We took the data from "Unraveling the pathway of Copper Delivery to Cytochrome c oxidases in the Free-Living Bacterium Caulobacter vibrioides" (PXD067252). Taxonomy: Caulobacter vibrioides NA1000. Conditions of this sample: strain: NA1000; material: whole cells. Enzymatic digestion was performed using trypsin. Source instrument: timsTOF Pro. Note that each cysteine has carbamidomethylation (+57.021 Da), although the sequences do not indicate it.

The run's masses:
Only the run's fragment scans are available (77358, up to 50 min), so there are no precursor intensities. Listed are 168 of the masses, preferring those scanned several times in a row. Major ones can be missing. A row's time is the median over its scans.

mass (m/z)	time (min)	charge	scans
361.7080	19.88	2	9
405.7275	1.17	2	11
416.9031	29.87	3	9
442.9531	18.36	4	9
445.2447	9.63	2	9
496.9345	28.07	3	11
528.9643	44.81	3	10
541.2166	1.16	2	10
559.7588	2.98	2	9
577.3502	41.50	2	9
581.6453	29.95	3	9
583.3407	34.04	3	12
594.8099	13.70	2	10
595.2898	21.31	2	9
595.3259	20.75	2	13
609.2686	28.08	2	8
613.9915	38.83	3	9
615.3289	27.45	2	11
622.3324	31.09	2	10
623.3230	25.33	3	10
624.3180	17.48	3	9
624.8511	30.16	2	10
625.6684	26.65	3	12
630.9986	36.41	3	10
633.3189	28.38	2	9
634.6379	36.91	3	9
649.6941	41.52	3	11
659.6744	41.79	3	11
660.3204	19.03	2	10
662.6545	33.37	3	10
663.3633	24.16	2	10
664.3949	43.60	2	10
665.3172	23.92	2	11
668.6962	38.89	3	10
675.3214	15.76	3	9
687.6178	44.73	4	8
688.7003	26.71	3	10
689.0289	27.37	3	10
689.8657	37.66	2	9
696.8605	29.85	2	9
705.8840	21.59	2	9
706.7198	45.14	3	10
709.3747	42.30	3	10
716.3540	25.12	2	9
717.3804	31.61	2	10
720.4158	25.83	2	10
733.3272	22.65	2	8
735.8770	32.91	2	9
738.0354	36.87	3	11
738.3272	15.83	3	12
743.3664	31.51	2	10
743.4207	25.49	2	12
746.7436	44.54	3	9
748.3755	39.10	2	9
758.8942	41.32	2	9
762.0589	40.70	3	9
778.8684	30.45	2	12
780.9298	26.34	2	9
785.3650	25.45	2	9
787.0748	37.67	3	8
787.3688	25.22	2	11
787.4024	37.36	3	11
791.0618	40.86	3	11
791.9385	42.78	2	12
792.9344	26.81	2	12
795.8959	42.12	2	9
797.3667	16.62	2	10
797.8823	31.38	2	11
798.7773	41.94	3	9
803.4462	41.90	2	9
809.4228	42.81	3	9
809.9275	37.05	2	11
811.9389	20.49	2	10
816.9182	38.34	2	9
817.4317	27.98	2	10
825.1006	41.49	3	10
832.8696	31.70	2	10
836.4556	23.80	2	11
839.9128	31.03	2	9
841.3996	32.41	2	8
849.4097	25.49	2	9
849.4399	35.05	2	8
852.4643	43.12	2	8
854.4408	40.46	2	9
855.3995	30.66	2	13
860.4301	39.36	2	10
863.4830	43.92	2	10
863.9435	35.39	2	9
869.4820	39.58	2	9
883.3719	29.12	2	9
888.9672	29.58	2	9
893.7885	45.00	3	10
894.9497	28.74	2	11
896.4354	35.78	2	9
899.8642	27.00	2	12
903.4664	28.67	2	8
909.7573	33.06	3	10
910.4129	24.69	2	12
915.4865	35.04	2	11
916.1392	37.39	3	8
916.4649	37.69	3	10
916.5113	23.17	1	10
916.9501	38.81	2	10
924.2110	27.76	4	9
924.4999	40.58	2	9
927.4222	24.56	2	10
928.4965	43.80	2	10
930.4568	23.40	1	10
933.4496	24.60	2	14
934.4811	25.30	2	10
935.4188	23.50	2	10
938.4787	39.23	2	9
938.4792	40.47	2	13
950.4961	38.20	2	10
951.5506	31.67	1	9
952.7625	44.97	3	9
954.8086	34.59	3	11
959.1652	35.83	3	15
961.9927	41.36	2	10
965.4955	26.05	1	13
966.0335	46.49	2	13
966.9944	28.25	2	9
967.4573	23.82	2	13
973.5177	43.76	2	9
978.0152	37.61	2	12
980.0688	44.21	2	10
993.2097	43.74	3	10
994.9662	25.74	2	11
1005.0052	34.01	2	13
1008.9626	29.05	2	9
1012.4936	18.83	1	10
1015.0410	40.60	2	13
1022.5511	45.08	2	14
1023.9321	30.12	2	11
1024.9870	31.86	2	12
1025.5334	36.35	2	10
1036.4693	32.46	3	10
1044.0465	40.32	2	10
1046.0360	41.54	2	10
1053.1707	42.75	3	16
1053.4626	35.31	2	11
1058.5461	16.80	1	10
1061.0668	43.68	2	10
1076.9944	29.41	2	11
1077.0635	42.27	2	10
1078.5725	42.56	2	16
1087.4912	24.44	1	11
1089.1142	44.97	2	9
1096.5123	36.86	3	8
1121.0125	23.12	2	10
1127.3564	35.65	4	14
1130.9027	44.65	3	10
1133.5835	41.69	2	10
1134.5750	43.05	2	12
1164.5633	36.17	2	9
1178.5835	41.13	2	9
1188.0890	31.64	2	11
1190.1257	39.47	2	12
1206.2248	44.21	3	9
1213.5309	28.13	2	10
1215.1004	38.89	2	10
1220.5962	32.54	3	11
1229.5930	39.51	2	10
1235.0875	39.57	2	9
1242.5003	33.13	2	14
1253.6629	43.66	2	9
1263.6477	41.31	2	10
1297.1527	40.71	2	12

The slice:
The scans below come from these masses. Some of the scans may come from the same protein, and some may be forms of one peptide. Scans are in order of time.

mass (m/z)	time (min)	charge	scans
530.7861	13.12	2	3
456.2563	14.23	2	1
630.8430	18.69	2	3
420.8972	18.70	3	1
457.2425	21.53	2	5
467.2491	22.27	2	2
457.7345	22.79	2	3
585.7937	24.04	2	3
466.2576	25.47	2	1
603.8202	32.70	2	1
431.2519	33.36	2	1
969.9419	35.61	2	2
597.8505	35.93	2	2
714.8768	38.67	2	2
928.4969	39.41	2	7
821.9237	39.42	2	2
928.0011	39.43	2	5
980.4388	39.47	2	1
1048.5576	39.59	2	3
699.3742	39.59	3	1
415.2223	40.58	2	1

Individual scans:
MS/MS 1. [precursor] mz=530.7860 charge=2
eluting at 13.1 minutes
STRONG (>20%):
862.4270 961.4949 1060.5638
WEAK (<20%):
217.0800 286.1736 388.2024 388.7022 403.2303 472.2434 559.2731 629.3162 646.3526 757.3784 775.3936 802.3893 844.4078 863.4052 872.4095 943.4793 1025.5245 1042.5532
Peptide call: VVSEDKVER (0.99)
Source protein: NAD(P)H:FMN oxidoreductase family protein (CCNA_01516, A0A0H3C7J6)
Fragment assignments:
SE internal: 217.0800
b3: 286.1736
y6^2+: 388.2024
y3: 403.2303
y8-H2O^2+: 472.2434
y5: 646.3526
y6-H2O: 757.3784
y6: 775.3936
y7: 862.4270
y8-H2O: 943.4793
y8: 961.4949
parent: 1060.5638

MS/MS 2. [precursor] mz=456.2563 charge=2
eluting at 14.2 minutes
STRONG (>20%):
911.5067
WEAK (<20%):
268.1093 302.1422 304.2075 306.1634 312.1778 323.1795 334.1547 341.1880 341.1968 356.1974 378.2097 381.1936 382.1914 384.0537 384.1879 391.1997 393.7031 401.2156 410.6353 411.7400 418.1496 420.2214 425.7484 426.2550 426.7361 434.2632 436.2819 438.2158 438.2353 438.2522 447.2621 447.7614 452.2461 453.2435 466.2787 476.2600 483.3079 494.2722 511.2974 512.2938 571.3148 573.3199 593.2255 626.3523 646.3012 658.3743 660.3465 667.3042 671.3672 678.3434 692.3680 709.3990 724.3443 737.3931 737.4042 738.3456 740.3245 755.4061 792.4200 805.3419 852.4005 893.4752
Peptide call: none found

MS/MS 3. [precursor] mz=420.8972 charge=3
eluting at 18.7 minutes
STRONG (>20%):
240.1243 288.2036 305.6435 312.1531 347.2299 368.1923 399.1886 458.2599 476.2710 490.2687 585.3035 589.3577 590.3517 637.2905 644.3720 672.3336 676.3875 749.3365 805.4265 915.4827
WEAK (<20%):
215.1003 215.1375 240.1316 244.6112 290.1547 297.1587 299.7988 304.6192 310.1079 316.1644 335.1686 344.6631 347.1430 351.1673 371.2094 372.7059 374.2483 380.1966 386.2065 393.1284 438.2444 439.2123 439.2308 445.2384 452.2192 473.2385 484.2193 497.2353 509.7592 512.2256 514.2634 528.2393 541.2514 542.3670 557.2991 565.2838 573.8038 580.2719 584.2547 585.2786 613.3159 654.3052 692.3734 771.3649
Peptide call: AQKQESIESLK (0.99)
Source protein: Large ribosomal subunit protein uL10 (rplJ, B8GZW1)
Fragment assignments:
y3: 347.2299
KQE-H2O internal: 368.1923
KQE internal: 386.2065
b4-H2O: 438.2444
b4-NH3: 439.2308
y4-H2O: 458.2599
KQES internal: 473.2385
y4: 476.2710
QKQE internal: 514.2634
b5: 585.3035
y5: 589.3577
b6: 672.3336
y6: 676.3875
y7: 805.4265
y8-H2O: 915.4827

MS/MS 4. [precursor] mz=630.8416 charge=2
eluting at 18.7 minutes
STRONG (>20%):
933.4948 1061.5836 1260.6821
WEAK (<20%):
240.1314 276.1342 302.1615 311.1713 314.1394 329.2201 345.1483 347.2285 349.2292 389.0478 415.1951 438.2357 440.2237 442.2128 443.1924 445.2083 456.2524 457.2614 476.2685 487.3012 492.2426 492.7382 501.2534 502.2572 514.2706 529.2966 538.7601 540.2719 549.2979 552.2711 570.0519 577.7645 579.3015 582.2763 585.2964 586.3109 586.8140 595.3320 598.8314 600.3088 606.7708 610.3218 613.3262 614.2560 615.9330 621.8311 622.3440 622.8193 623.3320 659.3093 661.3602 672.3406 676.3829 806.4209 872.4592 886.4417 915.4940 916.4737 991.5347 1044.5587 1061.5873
Same neutral mass as scan 3, at another charge and at about the same time. Recurring here: scan 3's b5, b6, y3, y4 and y6.
Peptide call: AQKQESIESLK (0.99)
Source protein: Large ribosomal subunit protein uL10 (rplJ, B8GZW1)
Fragment assignments:
b3-NH3: 311.1713
y3-H2O: 329.2201
y3: 347.2285
b4: 456.2524
y4: 476.2685
b9-H2O^2+: 492.2426
b9-NH3^2+: 492.7382
b9^2+: 501.2534
b5: 585.2964
y10-H2O^2+: 586.3109
y10-NH3^2+: 586.8140
y10^2+: 595.3320
parent-H2O^2+: 621.8311
b6: 672.3406
y6: 676.3829
y8-H2O: 915.4940
y8-NH3: 916.4737
y8: 933.4948
y9-NH3: 1044.5587
y9: 1061.5836
parent: 1260.6821

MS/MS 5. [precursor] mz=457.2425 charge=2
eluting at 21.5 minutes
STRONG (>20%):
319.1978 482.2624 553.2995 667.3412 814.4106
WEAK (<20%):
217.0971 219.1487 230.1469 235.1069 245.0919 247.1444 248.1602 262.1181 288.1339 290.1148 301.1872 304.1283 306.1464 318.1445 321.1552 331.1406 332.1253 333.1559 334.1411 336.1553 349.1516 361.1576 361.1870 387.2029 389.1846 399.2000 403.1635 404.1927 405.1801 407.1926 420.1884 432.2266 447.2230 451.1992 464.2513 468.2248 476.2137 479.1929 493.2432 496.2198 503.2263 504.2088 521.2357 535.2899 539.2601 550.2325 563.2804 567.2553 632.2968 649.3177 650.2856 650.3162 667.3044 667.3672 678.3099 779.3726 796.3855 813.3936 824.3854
Peptide call: VFNAYATK (0.99)
Source protein: Large ribosomal subunit protein uL10 (rplJ, B8GZW1)
Fragment assignments:
a2: 219.1487
y2-H2O: 230.1469
AY internal: 235.1069
b2: 247.1444
y2: 248.1602
FN internal: 262.1181
y3-H2O: 301.1872
AYA internal: 306.1464
YAT-H2O internal: 318.1445
y3: 319.1978
FNA internal: 333.1559
YAT internal: 336.1553
NAY internal: 349.1516
b3: 361.1870
y7-NH3^2+: 399.2000
AYAT internal: 407.1926
NAYA internal: 420.1884
b4: 432.2266
y4-H2O: 464.2513
y4: 482.2624
FNAY internal: 496.2198
y5-H2O: 535.2899
y5: 553.2995
y6-NH3: 650.3162
y6: 667.3412
y7: 814.4106

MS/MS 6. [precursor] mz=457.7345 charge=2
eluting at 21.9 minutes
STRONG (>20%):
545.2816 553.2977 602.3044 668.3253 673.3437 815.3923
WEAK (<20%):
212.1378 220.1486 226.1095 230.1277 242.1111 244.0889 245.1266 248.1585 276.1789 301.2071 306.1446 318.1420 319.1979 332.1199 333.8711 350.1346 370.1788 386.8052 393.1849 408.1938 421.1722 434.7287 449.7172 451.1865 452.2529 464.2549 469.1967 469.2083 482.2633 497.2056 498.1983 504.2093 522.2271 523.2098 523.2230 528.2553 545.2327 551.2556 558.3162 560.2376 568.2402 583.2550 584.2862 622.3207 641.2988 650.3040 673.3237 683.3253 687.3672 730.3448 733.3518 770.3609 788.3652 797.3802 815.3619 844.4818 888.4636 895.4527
Relative to scan 5, this peptide measures about 0.98 Da heavier. The peaks in common include scan 5's y2, y3, y4 and y5. Moved by the same mass: that scan's y6 to 668.3253, y7 to 815.3923.
Peptide call: VFN[Deamidated]AYATK (0.99)
Source protein: Large ribosomal subunit protein uL10 (rplJ, B8GZW1)
Fragment assignments:
y2: 248.1585
AYA internal: 306.1446
y3: 319.1979
N[Deamidated]AY internal: 350.1346
N[Deamidated]AYA internal: 421.1722
y4-H2O: 464.2549
y4: 482.2633
FN[Deamidated]AY internal: 497.2056
y5: 553.2977
y6: 668.3253
y7-H2O: 797.3802
y7: 815.3923

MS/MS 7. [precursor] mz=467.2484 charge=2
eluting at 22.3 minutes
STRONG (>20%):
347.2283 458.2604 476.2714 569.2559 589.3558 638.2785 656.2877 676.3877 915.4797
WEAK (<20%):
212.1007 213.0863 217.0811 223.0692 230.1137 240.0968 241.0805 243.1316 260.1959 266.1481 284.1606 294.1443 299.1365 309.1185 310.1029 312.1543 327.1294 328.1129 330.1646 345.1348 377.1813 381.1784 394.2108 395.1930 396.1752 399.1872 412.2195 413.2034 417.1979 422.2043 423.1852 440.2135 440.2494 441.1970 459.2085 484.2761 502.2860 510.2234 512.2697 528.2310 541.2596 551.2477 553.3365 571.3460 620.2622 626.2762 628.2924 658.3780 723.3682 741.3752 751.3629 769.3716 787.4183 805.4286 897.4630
Against scan 4, the neutral mass is about 327.19 Da lighter. Recurring here: that scan's y3, y4 and y6.
Peptide call: QESIESLK (0.99)
Source protein: Large ribosomal subunit protein uL10 (rplJ, B8GZW1)
Fragment assignments:
ES internal: 217.0811
a2: 230.1137
b2-H2O: 240.0968
b2-NH3: 241.0805
IE internal: 243.1316
y2: 260.1959
ESI-H2O internal: 312.1543
b3-H2O: 327.1294
b3-NH3: 328.1129
ESI internal: 330.1646
b3: 345.1348
y3: 347.2283
y7-H2O^2+: 394.2108
SIES internal: 417.1979
b4-H2O: 440.2135
b4-NH3: 441.1970
y4-H2O: 458.2604
ESIE internal: 459.2085
y4: 476.2714
b5-H2O: 569.2559
y5-H2O: 571.3460
y5: 589.3558
b6-H2O: 656.2877
y6-H2O: 658.3780
y6: 676.3877
b7-H2O: 769.3716
y7-H2O: 787.4183
y7: 805.4286

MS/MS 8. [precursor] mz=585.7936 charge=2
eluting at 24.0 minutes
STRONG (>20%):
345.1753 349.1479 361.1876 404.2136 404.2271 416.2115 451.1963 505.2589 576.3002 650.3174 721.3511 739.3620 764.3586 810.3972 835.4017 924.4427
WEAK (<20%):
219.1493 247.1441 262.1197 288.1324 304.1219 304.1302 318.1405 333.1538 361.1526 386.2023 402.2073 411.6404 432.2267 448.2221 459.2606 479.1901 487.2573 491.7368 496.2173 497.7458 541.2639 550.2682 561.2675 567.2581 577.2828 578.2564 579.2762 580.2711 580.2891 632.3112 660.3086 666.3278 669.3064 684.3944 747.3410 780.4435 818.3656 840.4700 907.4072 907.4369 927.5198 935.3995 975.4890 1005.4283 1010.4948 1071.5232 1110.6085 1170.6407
Compared with scan 5, the neutral mass is about 257.10 Da heavier. The peaks in common include that scan's b2, b3 and b4. Moved by the same mass: that scan's y2 to 505.2589 (y5 here), y3 to 576.3002 (y6 here), y4 to 739.3620 (y7 here), y5 to 810.3972 (y8 here), y6 to 924.4427 (y9 here).
Peptide call: VFNAYATKDAA (0.99)
Source protein: Large ribosomal subunit protein uL10 (rplJ, B8GZW1)
Fragment assignments:
a2: 219.1493
b2: 247.1441
FN internal: 262.1197
FNA internal: 333.1538
TKD internal: 345.1753
NAY internal: 349.1479
b3: 361.1876
y4-H2O: 386.2023
y4: 404.2136
a4: 404.2271
ATKD internal: 416.2115
b4: 432.2267
y5-H2O: 487.2573
FNAY internal: 496.2173
y5: 505.2589
b10^2+: 541.2639
y6: 576.3002
parent-NH3^2+: 577.2828
b5-NH3: 578.2564
b6: 666.3278
y7-H2O: 721.3511
y7: 739.3620
y8: 810.3972
y9-NH3: 907.4072
y9: 924.4427
b9: 1010.4948
y10: 1071.5232

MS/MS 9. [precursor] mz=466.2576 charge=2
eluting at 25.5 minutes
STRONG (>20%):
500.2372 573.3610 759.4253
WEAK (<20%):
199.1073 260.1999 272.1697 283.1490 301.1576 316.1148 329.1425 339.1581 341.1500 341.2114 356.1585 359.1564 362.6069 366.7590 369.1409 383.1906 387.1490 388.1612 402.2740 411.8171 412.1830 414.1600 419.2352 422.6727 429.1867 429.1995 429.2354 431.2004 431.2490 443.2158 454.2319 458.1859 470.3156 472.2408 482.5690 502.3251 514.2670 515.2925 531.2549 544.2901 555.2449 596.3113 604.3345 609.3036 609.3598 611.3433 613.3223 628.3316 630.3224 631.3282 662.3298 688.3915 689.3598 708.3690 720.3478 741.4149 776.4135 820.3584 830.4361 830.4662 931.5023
Peptide call: TAADAELLK (0.99)
Source protein: Phenylpropionate dioxygenase ferredoxin reductase subunit (CCNA_03640, A0A0H3CFH7)
Fragment assignments:
y2: 260.1999
DAE internal: 316.1148
b4-H2O: 341.1500
b4: 359.1564
ADAE internal: 387.1490
b5-H2O: 412.1830
DAEL internal: 429.1995
y4: 502.3251
y5: 573.3610
y6: 688.3915
y7-H2O: 741.4149
y7: 759.4253
y8: 830.4662

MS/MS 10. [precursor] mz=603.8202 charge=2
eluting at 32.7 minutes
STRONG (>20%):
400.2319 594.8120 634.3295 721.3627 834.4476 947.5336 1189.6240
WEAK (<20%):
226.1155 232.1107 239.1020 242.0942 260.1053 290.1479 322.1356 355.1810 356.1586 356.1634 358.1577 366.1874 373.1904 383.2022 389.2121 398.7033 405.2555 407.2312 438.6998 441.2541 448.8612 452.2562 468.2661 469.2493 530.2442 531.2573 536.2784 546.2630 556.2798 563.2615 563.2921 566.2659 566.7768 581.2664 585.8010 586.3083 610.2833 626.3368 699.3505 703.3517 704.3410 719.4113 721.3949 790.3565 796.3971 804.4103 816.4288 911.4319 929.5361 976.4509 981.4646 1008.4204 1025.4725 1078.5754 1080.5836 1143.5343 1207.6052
Peptide call: QMLLSAYPQR (0.99)
Source protein: NAD(P)H:FMN oxidoreductase family protein (CCNA_01516, A0A0H3C7J6)
Fragment assignments:
a2: 232.1107
b2-H2O: 242.0942
b2: 260.1053
b3-H2O: 355.1810
b3-NH3: 356.1634
b3: 373.1904
y3-NH3: 383.2022
y3: 400.2319
b4-H2O: 468.2661
b4-NH3: 469.2493
y4-NH3: 546.2630
b5-NH3: 556.2798
y4: 563.2921
parent-H2O^2+: 594.8120
b6-H2O: 626.3368
y5: 634.3295
y6-H2O: 703.3517
y6-NH3: 704.3410
y6: 721.3627
y7-H2O: 816.4288
y7: 834.4476
y8-H2O: 929.5361
y8: 947.5336
y9: 1078.5754

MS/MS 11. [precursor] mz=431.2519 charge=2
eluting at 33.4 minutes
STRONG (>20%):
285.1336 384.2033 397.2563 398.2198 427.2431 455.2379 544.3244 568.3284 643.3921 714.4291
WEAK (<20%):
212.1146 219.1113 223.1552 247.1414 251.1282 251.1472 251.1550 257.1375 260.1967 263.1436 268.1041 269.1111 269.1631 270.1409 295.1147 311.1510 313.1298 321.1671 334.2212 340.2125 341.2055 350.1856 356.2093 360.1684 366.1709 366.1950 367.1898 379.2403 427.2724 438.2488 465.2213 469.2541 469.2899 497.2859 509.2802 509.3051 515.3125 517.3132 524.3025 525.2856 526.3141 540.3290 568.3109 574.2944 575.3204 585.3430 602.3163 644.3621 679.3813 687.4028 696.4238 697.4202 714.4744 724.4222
Peptide call: FAVFHLK (0.99)
Source protein: Phenylpropionate dioxygenase ferredoxin reductase subunit (CCNA_03640, A0A0H3CFH7)
Fragment assignments:
b2: 219.1113
y2: 260.1967
VFH internal: 384.2033
y3: 397.2563
FHL internal: 398.2198
AVFH internal: 455.2379
VFHL internal: 497.2859
y4-H2O: 526.3141
y4: 544.3244
y5: 643.3921
y6: 714.4291

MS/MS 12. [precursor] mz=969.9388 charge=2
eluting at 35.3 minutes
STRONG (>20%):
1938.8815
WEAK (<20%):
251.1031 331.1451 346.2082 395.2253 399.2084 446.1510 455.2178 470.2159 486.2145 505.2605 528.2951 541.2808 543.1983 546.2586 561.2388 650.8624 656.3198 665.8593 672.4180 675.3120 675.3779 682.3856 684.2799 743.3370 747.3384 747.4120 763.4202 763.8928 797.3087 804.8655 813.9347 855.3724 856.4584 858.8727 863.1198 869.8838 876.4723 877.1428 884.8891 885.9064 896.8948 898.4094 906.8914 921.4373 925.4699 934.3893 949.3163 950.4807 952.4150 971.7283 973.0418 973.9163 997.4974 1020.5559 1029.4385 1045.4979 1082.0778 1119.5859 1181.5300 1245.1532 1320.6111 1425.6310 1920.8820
Peptide call: VACETLSHFFQDYHGK (0.90)
Source protein: Phenylpropionate dioxygenase ferredoxin reductase subunit (CCNA_03640, A0A0H3CFH7)
Fragment assignments:
b3: 331.1451
b5: 561.2388
b6-H2O: 656.3198
b7-H2O: 743.3370
y6: 747.3384
y13^2+: 804.8655
y14^2+: 884.8891
b15^2+: 896.8948
b8: 898.4094
b9: 1045.4979
b11: 1320.6111
parent: 1938.8815

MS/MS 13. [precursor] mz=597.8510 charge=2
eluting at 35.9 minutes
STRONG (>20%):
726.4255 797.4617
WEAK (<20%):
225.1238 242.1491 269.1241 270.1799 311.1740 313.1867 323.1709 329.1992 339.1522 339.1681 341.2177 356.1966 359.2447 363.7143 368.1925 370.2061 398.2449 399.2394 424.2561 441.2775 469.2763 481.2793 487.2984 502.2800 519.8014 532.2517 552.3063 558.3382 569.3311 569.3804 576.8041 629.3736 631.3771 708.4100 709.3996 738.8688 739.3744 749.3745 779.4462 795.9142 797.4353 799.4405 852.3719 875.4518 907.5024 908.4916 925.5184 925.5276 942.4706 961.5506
Peptide call: GVLQAPAAQLAR (0.99)
Source protein: Large ribosomal subunit protein uL10 (rplJ, B8GZW1)
Fragment assignments:
LQ internal: 242.1491
b3: 270.1799
APAA internal: 311.1740
LQA internal: 313.1867
VLQ internal: 341.2177
y3: 359.2447
y7^2+: 363.7143
QAPA internal: 368.1925
b4: 398.2449
y8^2+: 399.2394
b5: 469.2763
PAAQL internal: 481.2793
y4: 487.2984
y10^2+: 519.8014
y5: 558.3382
y11^2+: 569.3311
y6: 629.3736
b8: 708.4100
y7-NH3: 709.3996
y7: 726.4255
y8: 797.4617
y9-NH3: 908.4916
y9: 925.5184

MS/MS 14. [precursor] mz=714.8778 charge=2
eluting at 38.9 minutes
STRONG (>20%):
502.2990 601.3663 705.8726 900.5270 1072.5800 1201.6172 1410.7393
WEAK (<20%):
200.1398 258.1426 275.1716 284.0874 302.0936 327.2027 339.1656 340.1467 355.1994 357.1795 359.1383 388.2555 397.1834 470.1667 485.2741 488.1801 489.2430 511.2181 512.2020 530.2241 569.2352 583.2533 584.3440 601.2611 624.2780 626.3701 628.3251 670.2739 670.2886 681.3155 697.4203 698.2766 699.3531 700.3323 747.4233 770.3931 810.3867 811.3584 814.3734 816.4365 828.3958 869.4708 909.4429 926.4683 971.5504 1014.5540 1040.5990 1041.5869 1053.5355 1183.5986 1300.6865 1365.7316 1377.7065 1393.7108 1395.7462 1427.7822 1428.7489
Peptide call: QVEGDWLVNLQK (0.99)
Source protein: NAD(P)H:FMN oxidoreductase family protein (CCNA_01516, A0A0H3C7J6)
Fragment assignments:
a2: 200.1398
y2-NH3: 258.1426
y2: 275.1716
LVN internal: 327.2027
b3-H2O: 339.1656
b3-NH3: 340.1467
b3: 357.1795
y3: 388.2555
y4-NH3: 485.2741
EGDW internal: 488.1801
y4: 502.2990
b5-H2O: 511.2181
b5-NH3: 512.2020
y5-NH3: 584.3440
y5: 601.3663
y6-NH3: 697.4203
b6-NH3: 698.2766
parent-H2O^2+: 705.8726
b7-H2O: 810.3867
b7-NH3: 811.3584
b7: 828.3958
y7: 900.5270
b8-H2O: 909.4429
y9: 1072.5800
y10-H2O: 1183.5986
y10: 1201.6172
y11: 1300.6865
parent: 1428.7489

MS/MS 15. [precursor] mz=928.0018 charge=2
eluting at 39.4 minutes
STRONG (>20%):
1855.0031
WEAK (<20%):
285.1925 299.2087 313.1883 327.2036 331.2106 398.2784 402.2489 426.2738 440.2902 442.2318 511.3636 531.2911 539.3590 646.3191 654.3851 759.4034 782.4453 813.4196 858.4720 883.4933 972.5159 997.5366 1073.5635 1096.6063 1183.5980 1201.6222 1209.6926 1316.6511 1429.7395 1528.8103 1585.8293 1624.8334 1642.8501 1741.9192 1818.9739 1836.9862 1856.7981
Peptide call: IVGGVLDQTNVLDEAGVR (0.99)
Source protein: Large ribosomal subunit protein uL10 (rplJ, B8GZW1)
Fragment assignments:
a4: 299.2087
VGGV internal: 313.1883
b4: 327.2036
y3: 331.2106
a5: 398.2784
y4: 402.2489
b5: 426.2738
NVLD internal: 442.2318
a6: 511.3636
y5: 531.2911
b6: 539.3590
y6: 646.3191
b7: 654.3851
y7: 759.4034
b8: 782.4453
y16-NH3^2+: 813.4196
y8: 858.4720
b9: 883.4933
y9: 972.5159
b10: 997.5366
y10: 1073.5635
b11: 1096.6063
y11: 1201.6222
b12: 1209.6926
y12: 1316.6511
y13: 1429.7395
y14: 1528.8103
y15: 1585.8293
y16-H2O: 1624.8334
y16: 1642.8501
y17: 1741.9192
parent: 1855.0031

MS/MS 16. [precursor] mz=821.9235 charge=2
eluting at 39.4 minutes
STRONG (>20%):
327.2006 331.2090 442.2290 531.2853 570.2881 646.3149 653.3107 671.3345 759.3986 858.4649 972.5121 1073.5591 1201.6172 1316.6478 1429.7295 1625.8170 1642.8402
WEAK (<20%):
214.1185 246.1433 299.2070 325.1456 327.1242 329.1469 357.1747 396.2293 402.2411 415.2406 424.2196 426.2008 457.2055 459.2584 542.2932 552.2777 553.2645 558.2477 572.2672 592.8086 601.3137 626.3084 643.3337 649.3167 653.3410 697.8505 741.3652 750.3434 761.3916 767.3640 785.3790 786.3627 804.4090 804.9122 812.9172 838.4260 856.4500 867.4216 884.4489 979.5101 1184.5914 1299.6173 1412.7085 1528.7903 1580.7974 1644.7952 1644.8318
Against scan 15, the neutral mass is about 212.16 Da lighter. The peaks in common include scan 15's y7, y8, y9, y10, y11, y12, y13 and y14. Shifted by that mass: scan 15's b5 to 214.1185 (b3 here), b6 to 327.2006 (b4 here), b7 to 442.2290 (b5 here), b8 to 570.2881 (b6 here), b9 to 671.3345 (b7 here).
Peptide call: GGVLDQTNVLDEAGVR (0.99)
Source protein: Large ribosomal subunit protein uL10 (rplJ, B8GZW1)
Fragment assignments:
b3: 214.1185
a4: 299.2070
b4: 327.2006
y3: 331.2090
LDQ internal: 357.1747
y4: 402.2411
b5-H2O: 424.2196
b5: 442.2290
y5: 531.2853
a6: 542.2932
b6-H2O: 552.2777
b6-NH3: 553.2645
b6: 570.2881
y11^2+: 601.3137
y6: 646.3149
b7: 671.3345
y7: 759.3986
b8-H2O: 767.3640
b8: 785.3790
parent-H2O^2+: 812.9172
a9: 856.4500
y8: 858.4649
b9-NH3: 867.4216
b9: 884.4489
y9: 972.5121
y10: 1073.5591
y11-NH3: 1184.5914
y11: 1201.6172
y12-NH3: 1299.6173
y12: 1316.6478
y13-NH3: 1412.7085
y13: 1429.7295
y14: 1528.7903
parent: 1642.8402

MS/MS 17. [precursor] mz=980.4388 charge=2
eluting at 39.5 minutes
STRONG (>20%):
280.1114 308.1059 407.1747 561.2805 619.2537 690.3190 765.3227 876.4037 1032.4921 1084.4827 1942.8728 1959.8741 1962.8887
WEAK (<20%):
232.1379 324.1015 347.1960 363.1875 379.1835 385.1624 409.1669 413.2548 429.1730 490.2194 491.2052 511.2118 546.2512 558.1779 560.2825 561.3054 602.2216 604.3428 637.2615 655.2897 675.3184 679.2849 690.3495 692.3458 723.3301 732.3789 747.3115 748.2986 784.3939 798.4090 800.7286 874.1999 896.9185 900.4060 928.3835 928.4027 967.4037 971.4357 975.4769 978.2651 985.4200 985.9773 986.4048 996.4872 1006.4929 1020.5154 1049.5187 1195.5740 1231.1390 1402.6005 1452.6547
Peptide call: CFVTEQYGVWEPTMGR (0.99)
Source protein: Protein FlbA (flbA, P21296)
Fragment assignments:
y2: 232.1379
a2: 280.1114
b2: 308.1059
y3: 363.1875
a3: 379.1835
b3: 407.1747
b4-H2O: 490.2194
y5: 561.2805
b5-H2O: 619.2537
b5: 637.2615
y6: 690.3190
b6-H2O: 747.3115
b6-NH3: 748.2986
b6: 765.3227
y7: 876.4037
b7: 928.3835
b8-H2O: 967.4037
parent-H2O^2+: 971.4357
y8: 975.4769
b8: 985.4200
y9: 1032.4921
b9: 1084.4827
y10: 1195.5740
y12: 1452.6547
parent: 1959.8741

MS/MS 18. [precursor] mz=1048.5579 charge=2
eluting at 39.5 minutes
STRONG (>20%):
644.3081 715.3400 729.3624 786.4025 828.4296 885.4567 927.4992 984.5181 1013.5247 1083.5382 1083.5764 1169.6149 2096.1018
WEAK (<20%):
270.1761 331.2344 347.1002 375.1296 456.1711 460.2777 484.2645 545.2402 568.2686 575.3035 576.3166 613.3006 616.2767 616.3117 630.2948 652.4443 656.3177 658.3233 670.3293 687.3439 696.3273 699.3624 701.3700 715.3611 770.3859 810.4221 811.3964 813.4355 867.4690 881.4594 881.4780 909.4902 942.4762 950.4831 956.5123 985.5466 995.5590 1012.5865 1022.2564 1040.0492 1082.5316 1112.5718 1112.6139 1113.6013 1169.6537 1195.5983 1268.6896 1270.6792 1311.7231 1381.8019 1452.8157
Peptide call: VVACDVALVGVGAVPNDELAK (0.99)
Source protein: Phenylpropionate dioxygenase ferredoxin reductase subunit (CCNA_03640, A0A0H3CFH7)
Fragment assignments:
b3: 270.1761
y3: 331.2344
ACD internal: 347.1002
PNDE internal: 456.1711
y4: 460.2777
b5: 545.2402
y5: 575.3035
y12-H2O^2+: 576.3166
a6: 616.3117
b6: 644.3081
b7: 715.3400
y7: 786.4025
b8-H2O: 810.4221
b8: 828.4296
y8-H2O: 867.4690
y8: 885.4567
b9-H2O: 909.4902
b9: 927.4992
y9: 956.5123
b10: 984.5181
y10: 1013.5247
parent-NH3^2+: 1040.0492
b11: 1083.5764
y11: 1112.6139
y12: 1169.6149
y13: 1268.6896
y15: 1452.8157
parent: 2096.1018

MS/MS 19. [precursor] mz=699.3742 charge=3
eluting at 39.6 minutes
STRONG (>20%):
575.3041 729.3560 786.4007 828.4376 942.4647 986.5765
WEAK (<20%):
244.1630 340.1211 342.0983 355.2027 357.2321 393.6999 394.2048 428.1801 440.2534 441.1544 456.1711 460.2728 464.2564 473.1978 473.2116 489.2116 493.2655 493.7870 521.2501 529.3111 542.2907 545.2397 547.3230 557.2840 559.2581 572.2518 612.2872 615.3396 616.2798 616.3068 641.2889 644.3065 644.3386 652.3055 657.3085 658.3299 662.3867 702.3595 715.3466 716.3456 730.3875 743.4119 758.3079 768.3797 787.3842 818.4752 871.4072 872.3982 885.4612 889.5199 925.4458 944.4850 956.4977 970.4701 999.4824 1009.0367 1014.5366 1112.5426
The same neutral mass as scan 18, at another charge and at about the same time. Shared peaks include scan 18's b6, b7, b8, y4, y5, y7, y8 and y9.
Peptide call: VVACDVALVGVGAVPNDELAK (0.90)
Source protein: Phenylpropionate dioxygenase ferredoxin reductase subunit (CCNA_03640, A0A0H3CFH7)
Fragment assignments:
y7^2+: 393.6999
PNDE internal: 456.1711
y4: 460.2728
b5: 545.2397
y5-H2O: 557.2840
y5: 575.3041
b6: 644.3065
b7: 715.3466
y7-H2O: 768.3797
y7: 786.4007
b8: 828.4376
y8: 885.4612
y9: 956.4977

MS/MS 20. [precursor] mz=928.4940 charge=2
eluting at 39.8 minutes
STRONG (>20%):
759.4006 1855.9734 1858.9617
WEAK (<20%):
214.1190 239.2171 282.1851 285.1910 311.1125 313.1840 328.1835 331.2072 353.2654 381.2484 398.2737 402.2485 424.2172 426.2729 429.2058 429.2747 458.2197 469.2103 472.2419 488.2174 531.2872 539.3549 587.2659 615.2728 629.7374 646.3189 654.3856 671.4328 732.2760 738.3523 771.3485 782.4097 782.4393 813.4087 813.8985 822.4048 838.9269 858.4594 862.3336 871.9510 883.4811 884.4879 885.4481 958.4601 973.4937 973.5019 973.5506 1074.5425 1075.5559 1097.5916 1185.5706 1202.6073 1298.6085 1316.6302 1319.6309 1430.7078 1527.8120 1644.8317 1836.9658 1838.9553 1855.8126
Compared with scan 15, the neutral mass is about 0.98 Da heavier. Shared peaks include scan 15's b8, b9, y3, y4, y5, y6, y7 and y8. Shifted by that mass: scan 15's b11 to 1097.5916, y9 to 973.4937, y10 to 1074.5425, y11 to 1202.6073, y13 to 1430.7078.
Peptide call: IVGGVLDQTN[Deamidated]VLDEAGVR (0.99)
Source protein: Large ribosomal subunit protein uL10 (rplJ, B8GZW1)
Fragment assignments:
VGG internal: 214.1190
y3: 331.2072
a5: 398.2737
y4: 402.2485
b5: 426.2729
y5: 531.2872
b6: 539.3549
y6: 646.3189
b7: 654.3856
y7: 759.4006
b8: 782.4393
y16-H2O^2+: 813.4087
y16-NH3^2+: 813.8985
y16^2+: 822.4048
y8: 858.4594
y17^2+: 871.9510
b9: 883.4811
y9: 973.4937
y10: 1074.5425
b11: 1097.5916
y11-NH3: 1185.5706
y11: 1202.6073
y13: 1430.7078
parent: 1855.9734

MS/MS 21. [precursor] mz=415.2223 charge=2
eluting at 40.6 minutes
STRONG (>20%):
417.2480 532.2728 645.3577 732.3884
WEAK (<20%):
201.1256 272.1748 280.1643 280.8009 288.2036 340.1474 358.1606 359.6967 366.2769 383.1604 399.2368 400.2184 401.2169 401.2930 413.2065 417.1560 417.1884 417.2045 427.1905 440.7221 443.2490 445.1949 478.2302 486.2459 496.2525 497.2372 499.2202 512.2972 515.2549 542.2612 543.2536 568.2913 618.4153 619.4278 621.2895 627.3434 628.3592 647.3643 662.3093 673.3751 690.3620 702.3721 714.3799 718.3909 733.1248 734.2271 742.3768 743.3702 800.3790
Peptide call: PSLDELR (0.99)
Source protein: Large ribosomal subunit protein uL10 (rplJ, B8GZW1)
Fragment assignments:
SL internal: 201.1256
b3-H2O: 280.1643
y2: 288.2036
LDE internal: 358.1606
y3-H2O: 399.2368
y3-NH3: 400.2184
b4: 413.2065
y3: 417.2480
SLDE internal: 445.1949
y4: 532.2728
y5-H2O: 627.3434
y5: 645.3577
y6-H2O: 714.3799
y6: 732.3884

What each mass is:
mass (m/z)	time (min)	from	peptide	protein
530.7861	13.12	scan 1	VVSEDKVER	NAD(P)H:FMN oxidoreductase family protein (A0A0H3C7J6)
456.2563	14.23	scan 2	not assigned	-
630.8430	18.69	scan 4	AQKQESIESLK	rplJ
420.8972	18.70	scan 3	AQKQESIESLK	rplJ
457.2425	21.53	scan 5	VFNAYATK	rplJ
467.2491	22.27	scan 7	QESIESLK	rplJ
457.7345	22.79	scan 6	VFN[Deamidated]AYATK	rplJ
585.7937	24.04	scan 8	VFNAYATKDAA	rplJ
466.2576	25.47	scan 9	TAADAELLK	Phenylpropionate dioxygenase ferredoxin reductase subunit (A0A0H3CFH7)
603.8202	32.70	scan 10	QMLLSAYPQR	NAD(P)H:FMN oxidoreductase family protein (A0A0H3C7J6)
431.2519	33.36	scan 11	FAVFHLK	Phenylpropionate dioxygenase ferredoxin reductase subunit (A0A0H3CFH7)
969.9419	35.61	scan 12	VACETLSHFFQDYHGK	Phenylpropionate dioxygenase ferredoxin reductase subunit (A0A0H3CFH7)
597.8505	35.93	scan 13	GVLQAPAAQLAR	rplJ
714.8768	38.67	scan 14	QVEGDWLVNLQK	NAD(P)H:FMN oxidoreductase family protein (A0A0H3C7J6)
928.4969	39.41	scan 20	IVGGVLDQTN[Deamidated]VLDEAGVR	rplJ
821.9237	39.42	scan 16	GGVLDQTNVLDEAGVR	rplJ
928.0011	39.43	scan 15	IVGGVLDQTNVLDEAGVR	rplJ
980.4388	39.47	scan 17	CFVTEQYGVWEPTMGR	flbA
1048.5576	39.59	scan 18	VVACDVALVGVGAVPNDELAK	Phenylpropionate dioxygenase ferredoxin reductase subunit (A0A0H3CFH7)
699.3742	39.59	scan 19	VVACDVALVGVGAVPNDELAK	Phenylpropionate dioxygenase ferredoxin reductase subunit (A0A0H3CFH7)
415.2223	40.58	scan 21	PSLDELR	rplJ

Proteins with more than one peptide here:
- Scans 1, 10 and 14: 3 peptides of NAD(P)H:FMN oxidoreductase family protein (CCNA_01516, A0A0H3C7J6). These scans cover residues 20-28, 112-121 and 186-197 of its 210 residues.
- Scans 3, 4, 5, 6, 7, 8, 13, 15, 16, 20 and 21: 8 peptides of Large ribosomal subunit protein uL10 (rplJ, B8GZW1). These scans cover residues 4-14, 105-122, 128-134 and 150-172 of its 172 residues.
- Scans 9, 11, 12, 18 and 19: 4 peptides of Phenylpropionate dioxygenase ferredoxin reductase subunit (CCNA_03640, A0A0H3CFH7). These scans cover residues 136-144, 189-204, 235-255 and 360-366 of its 412 residues.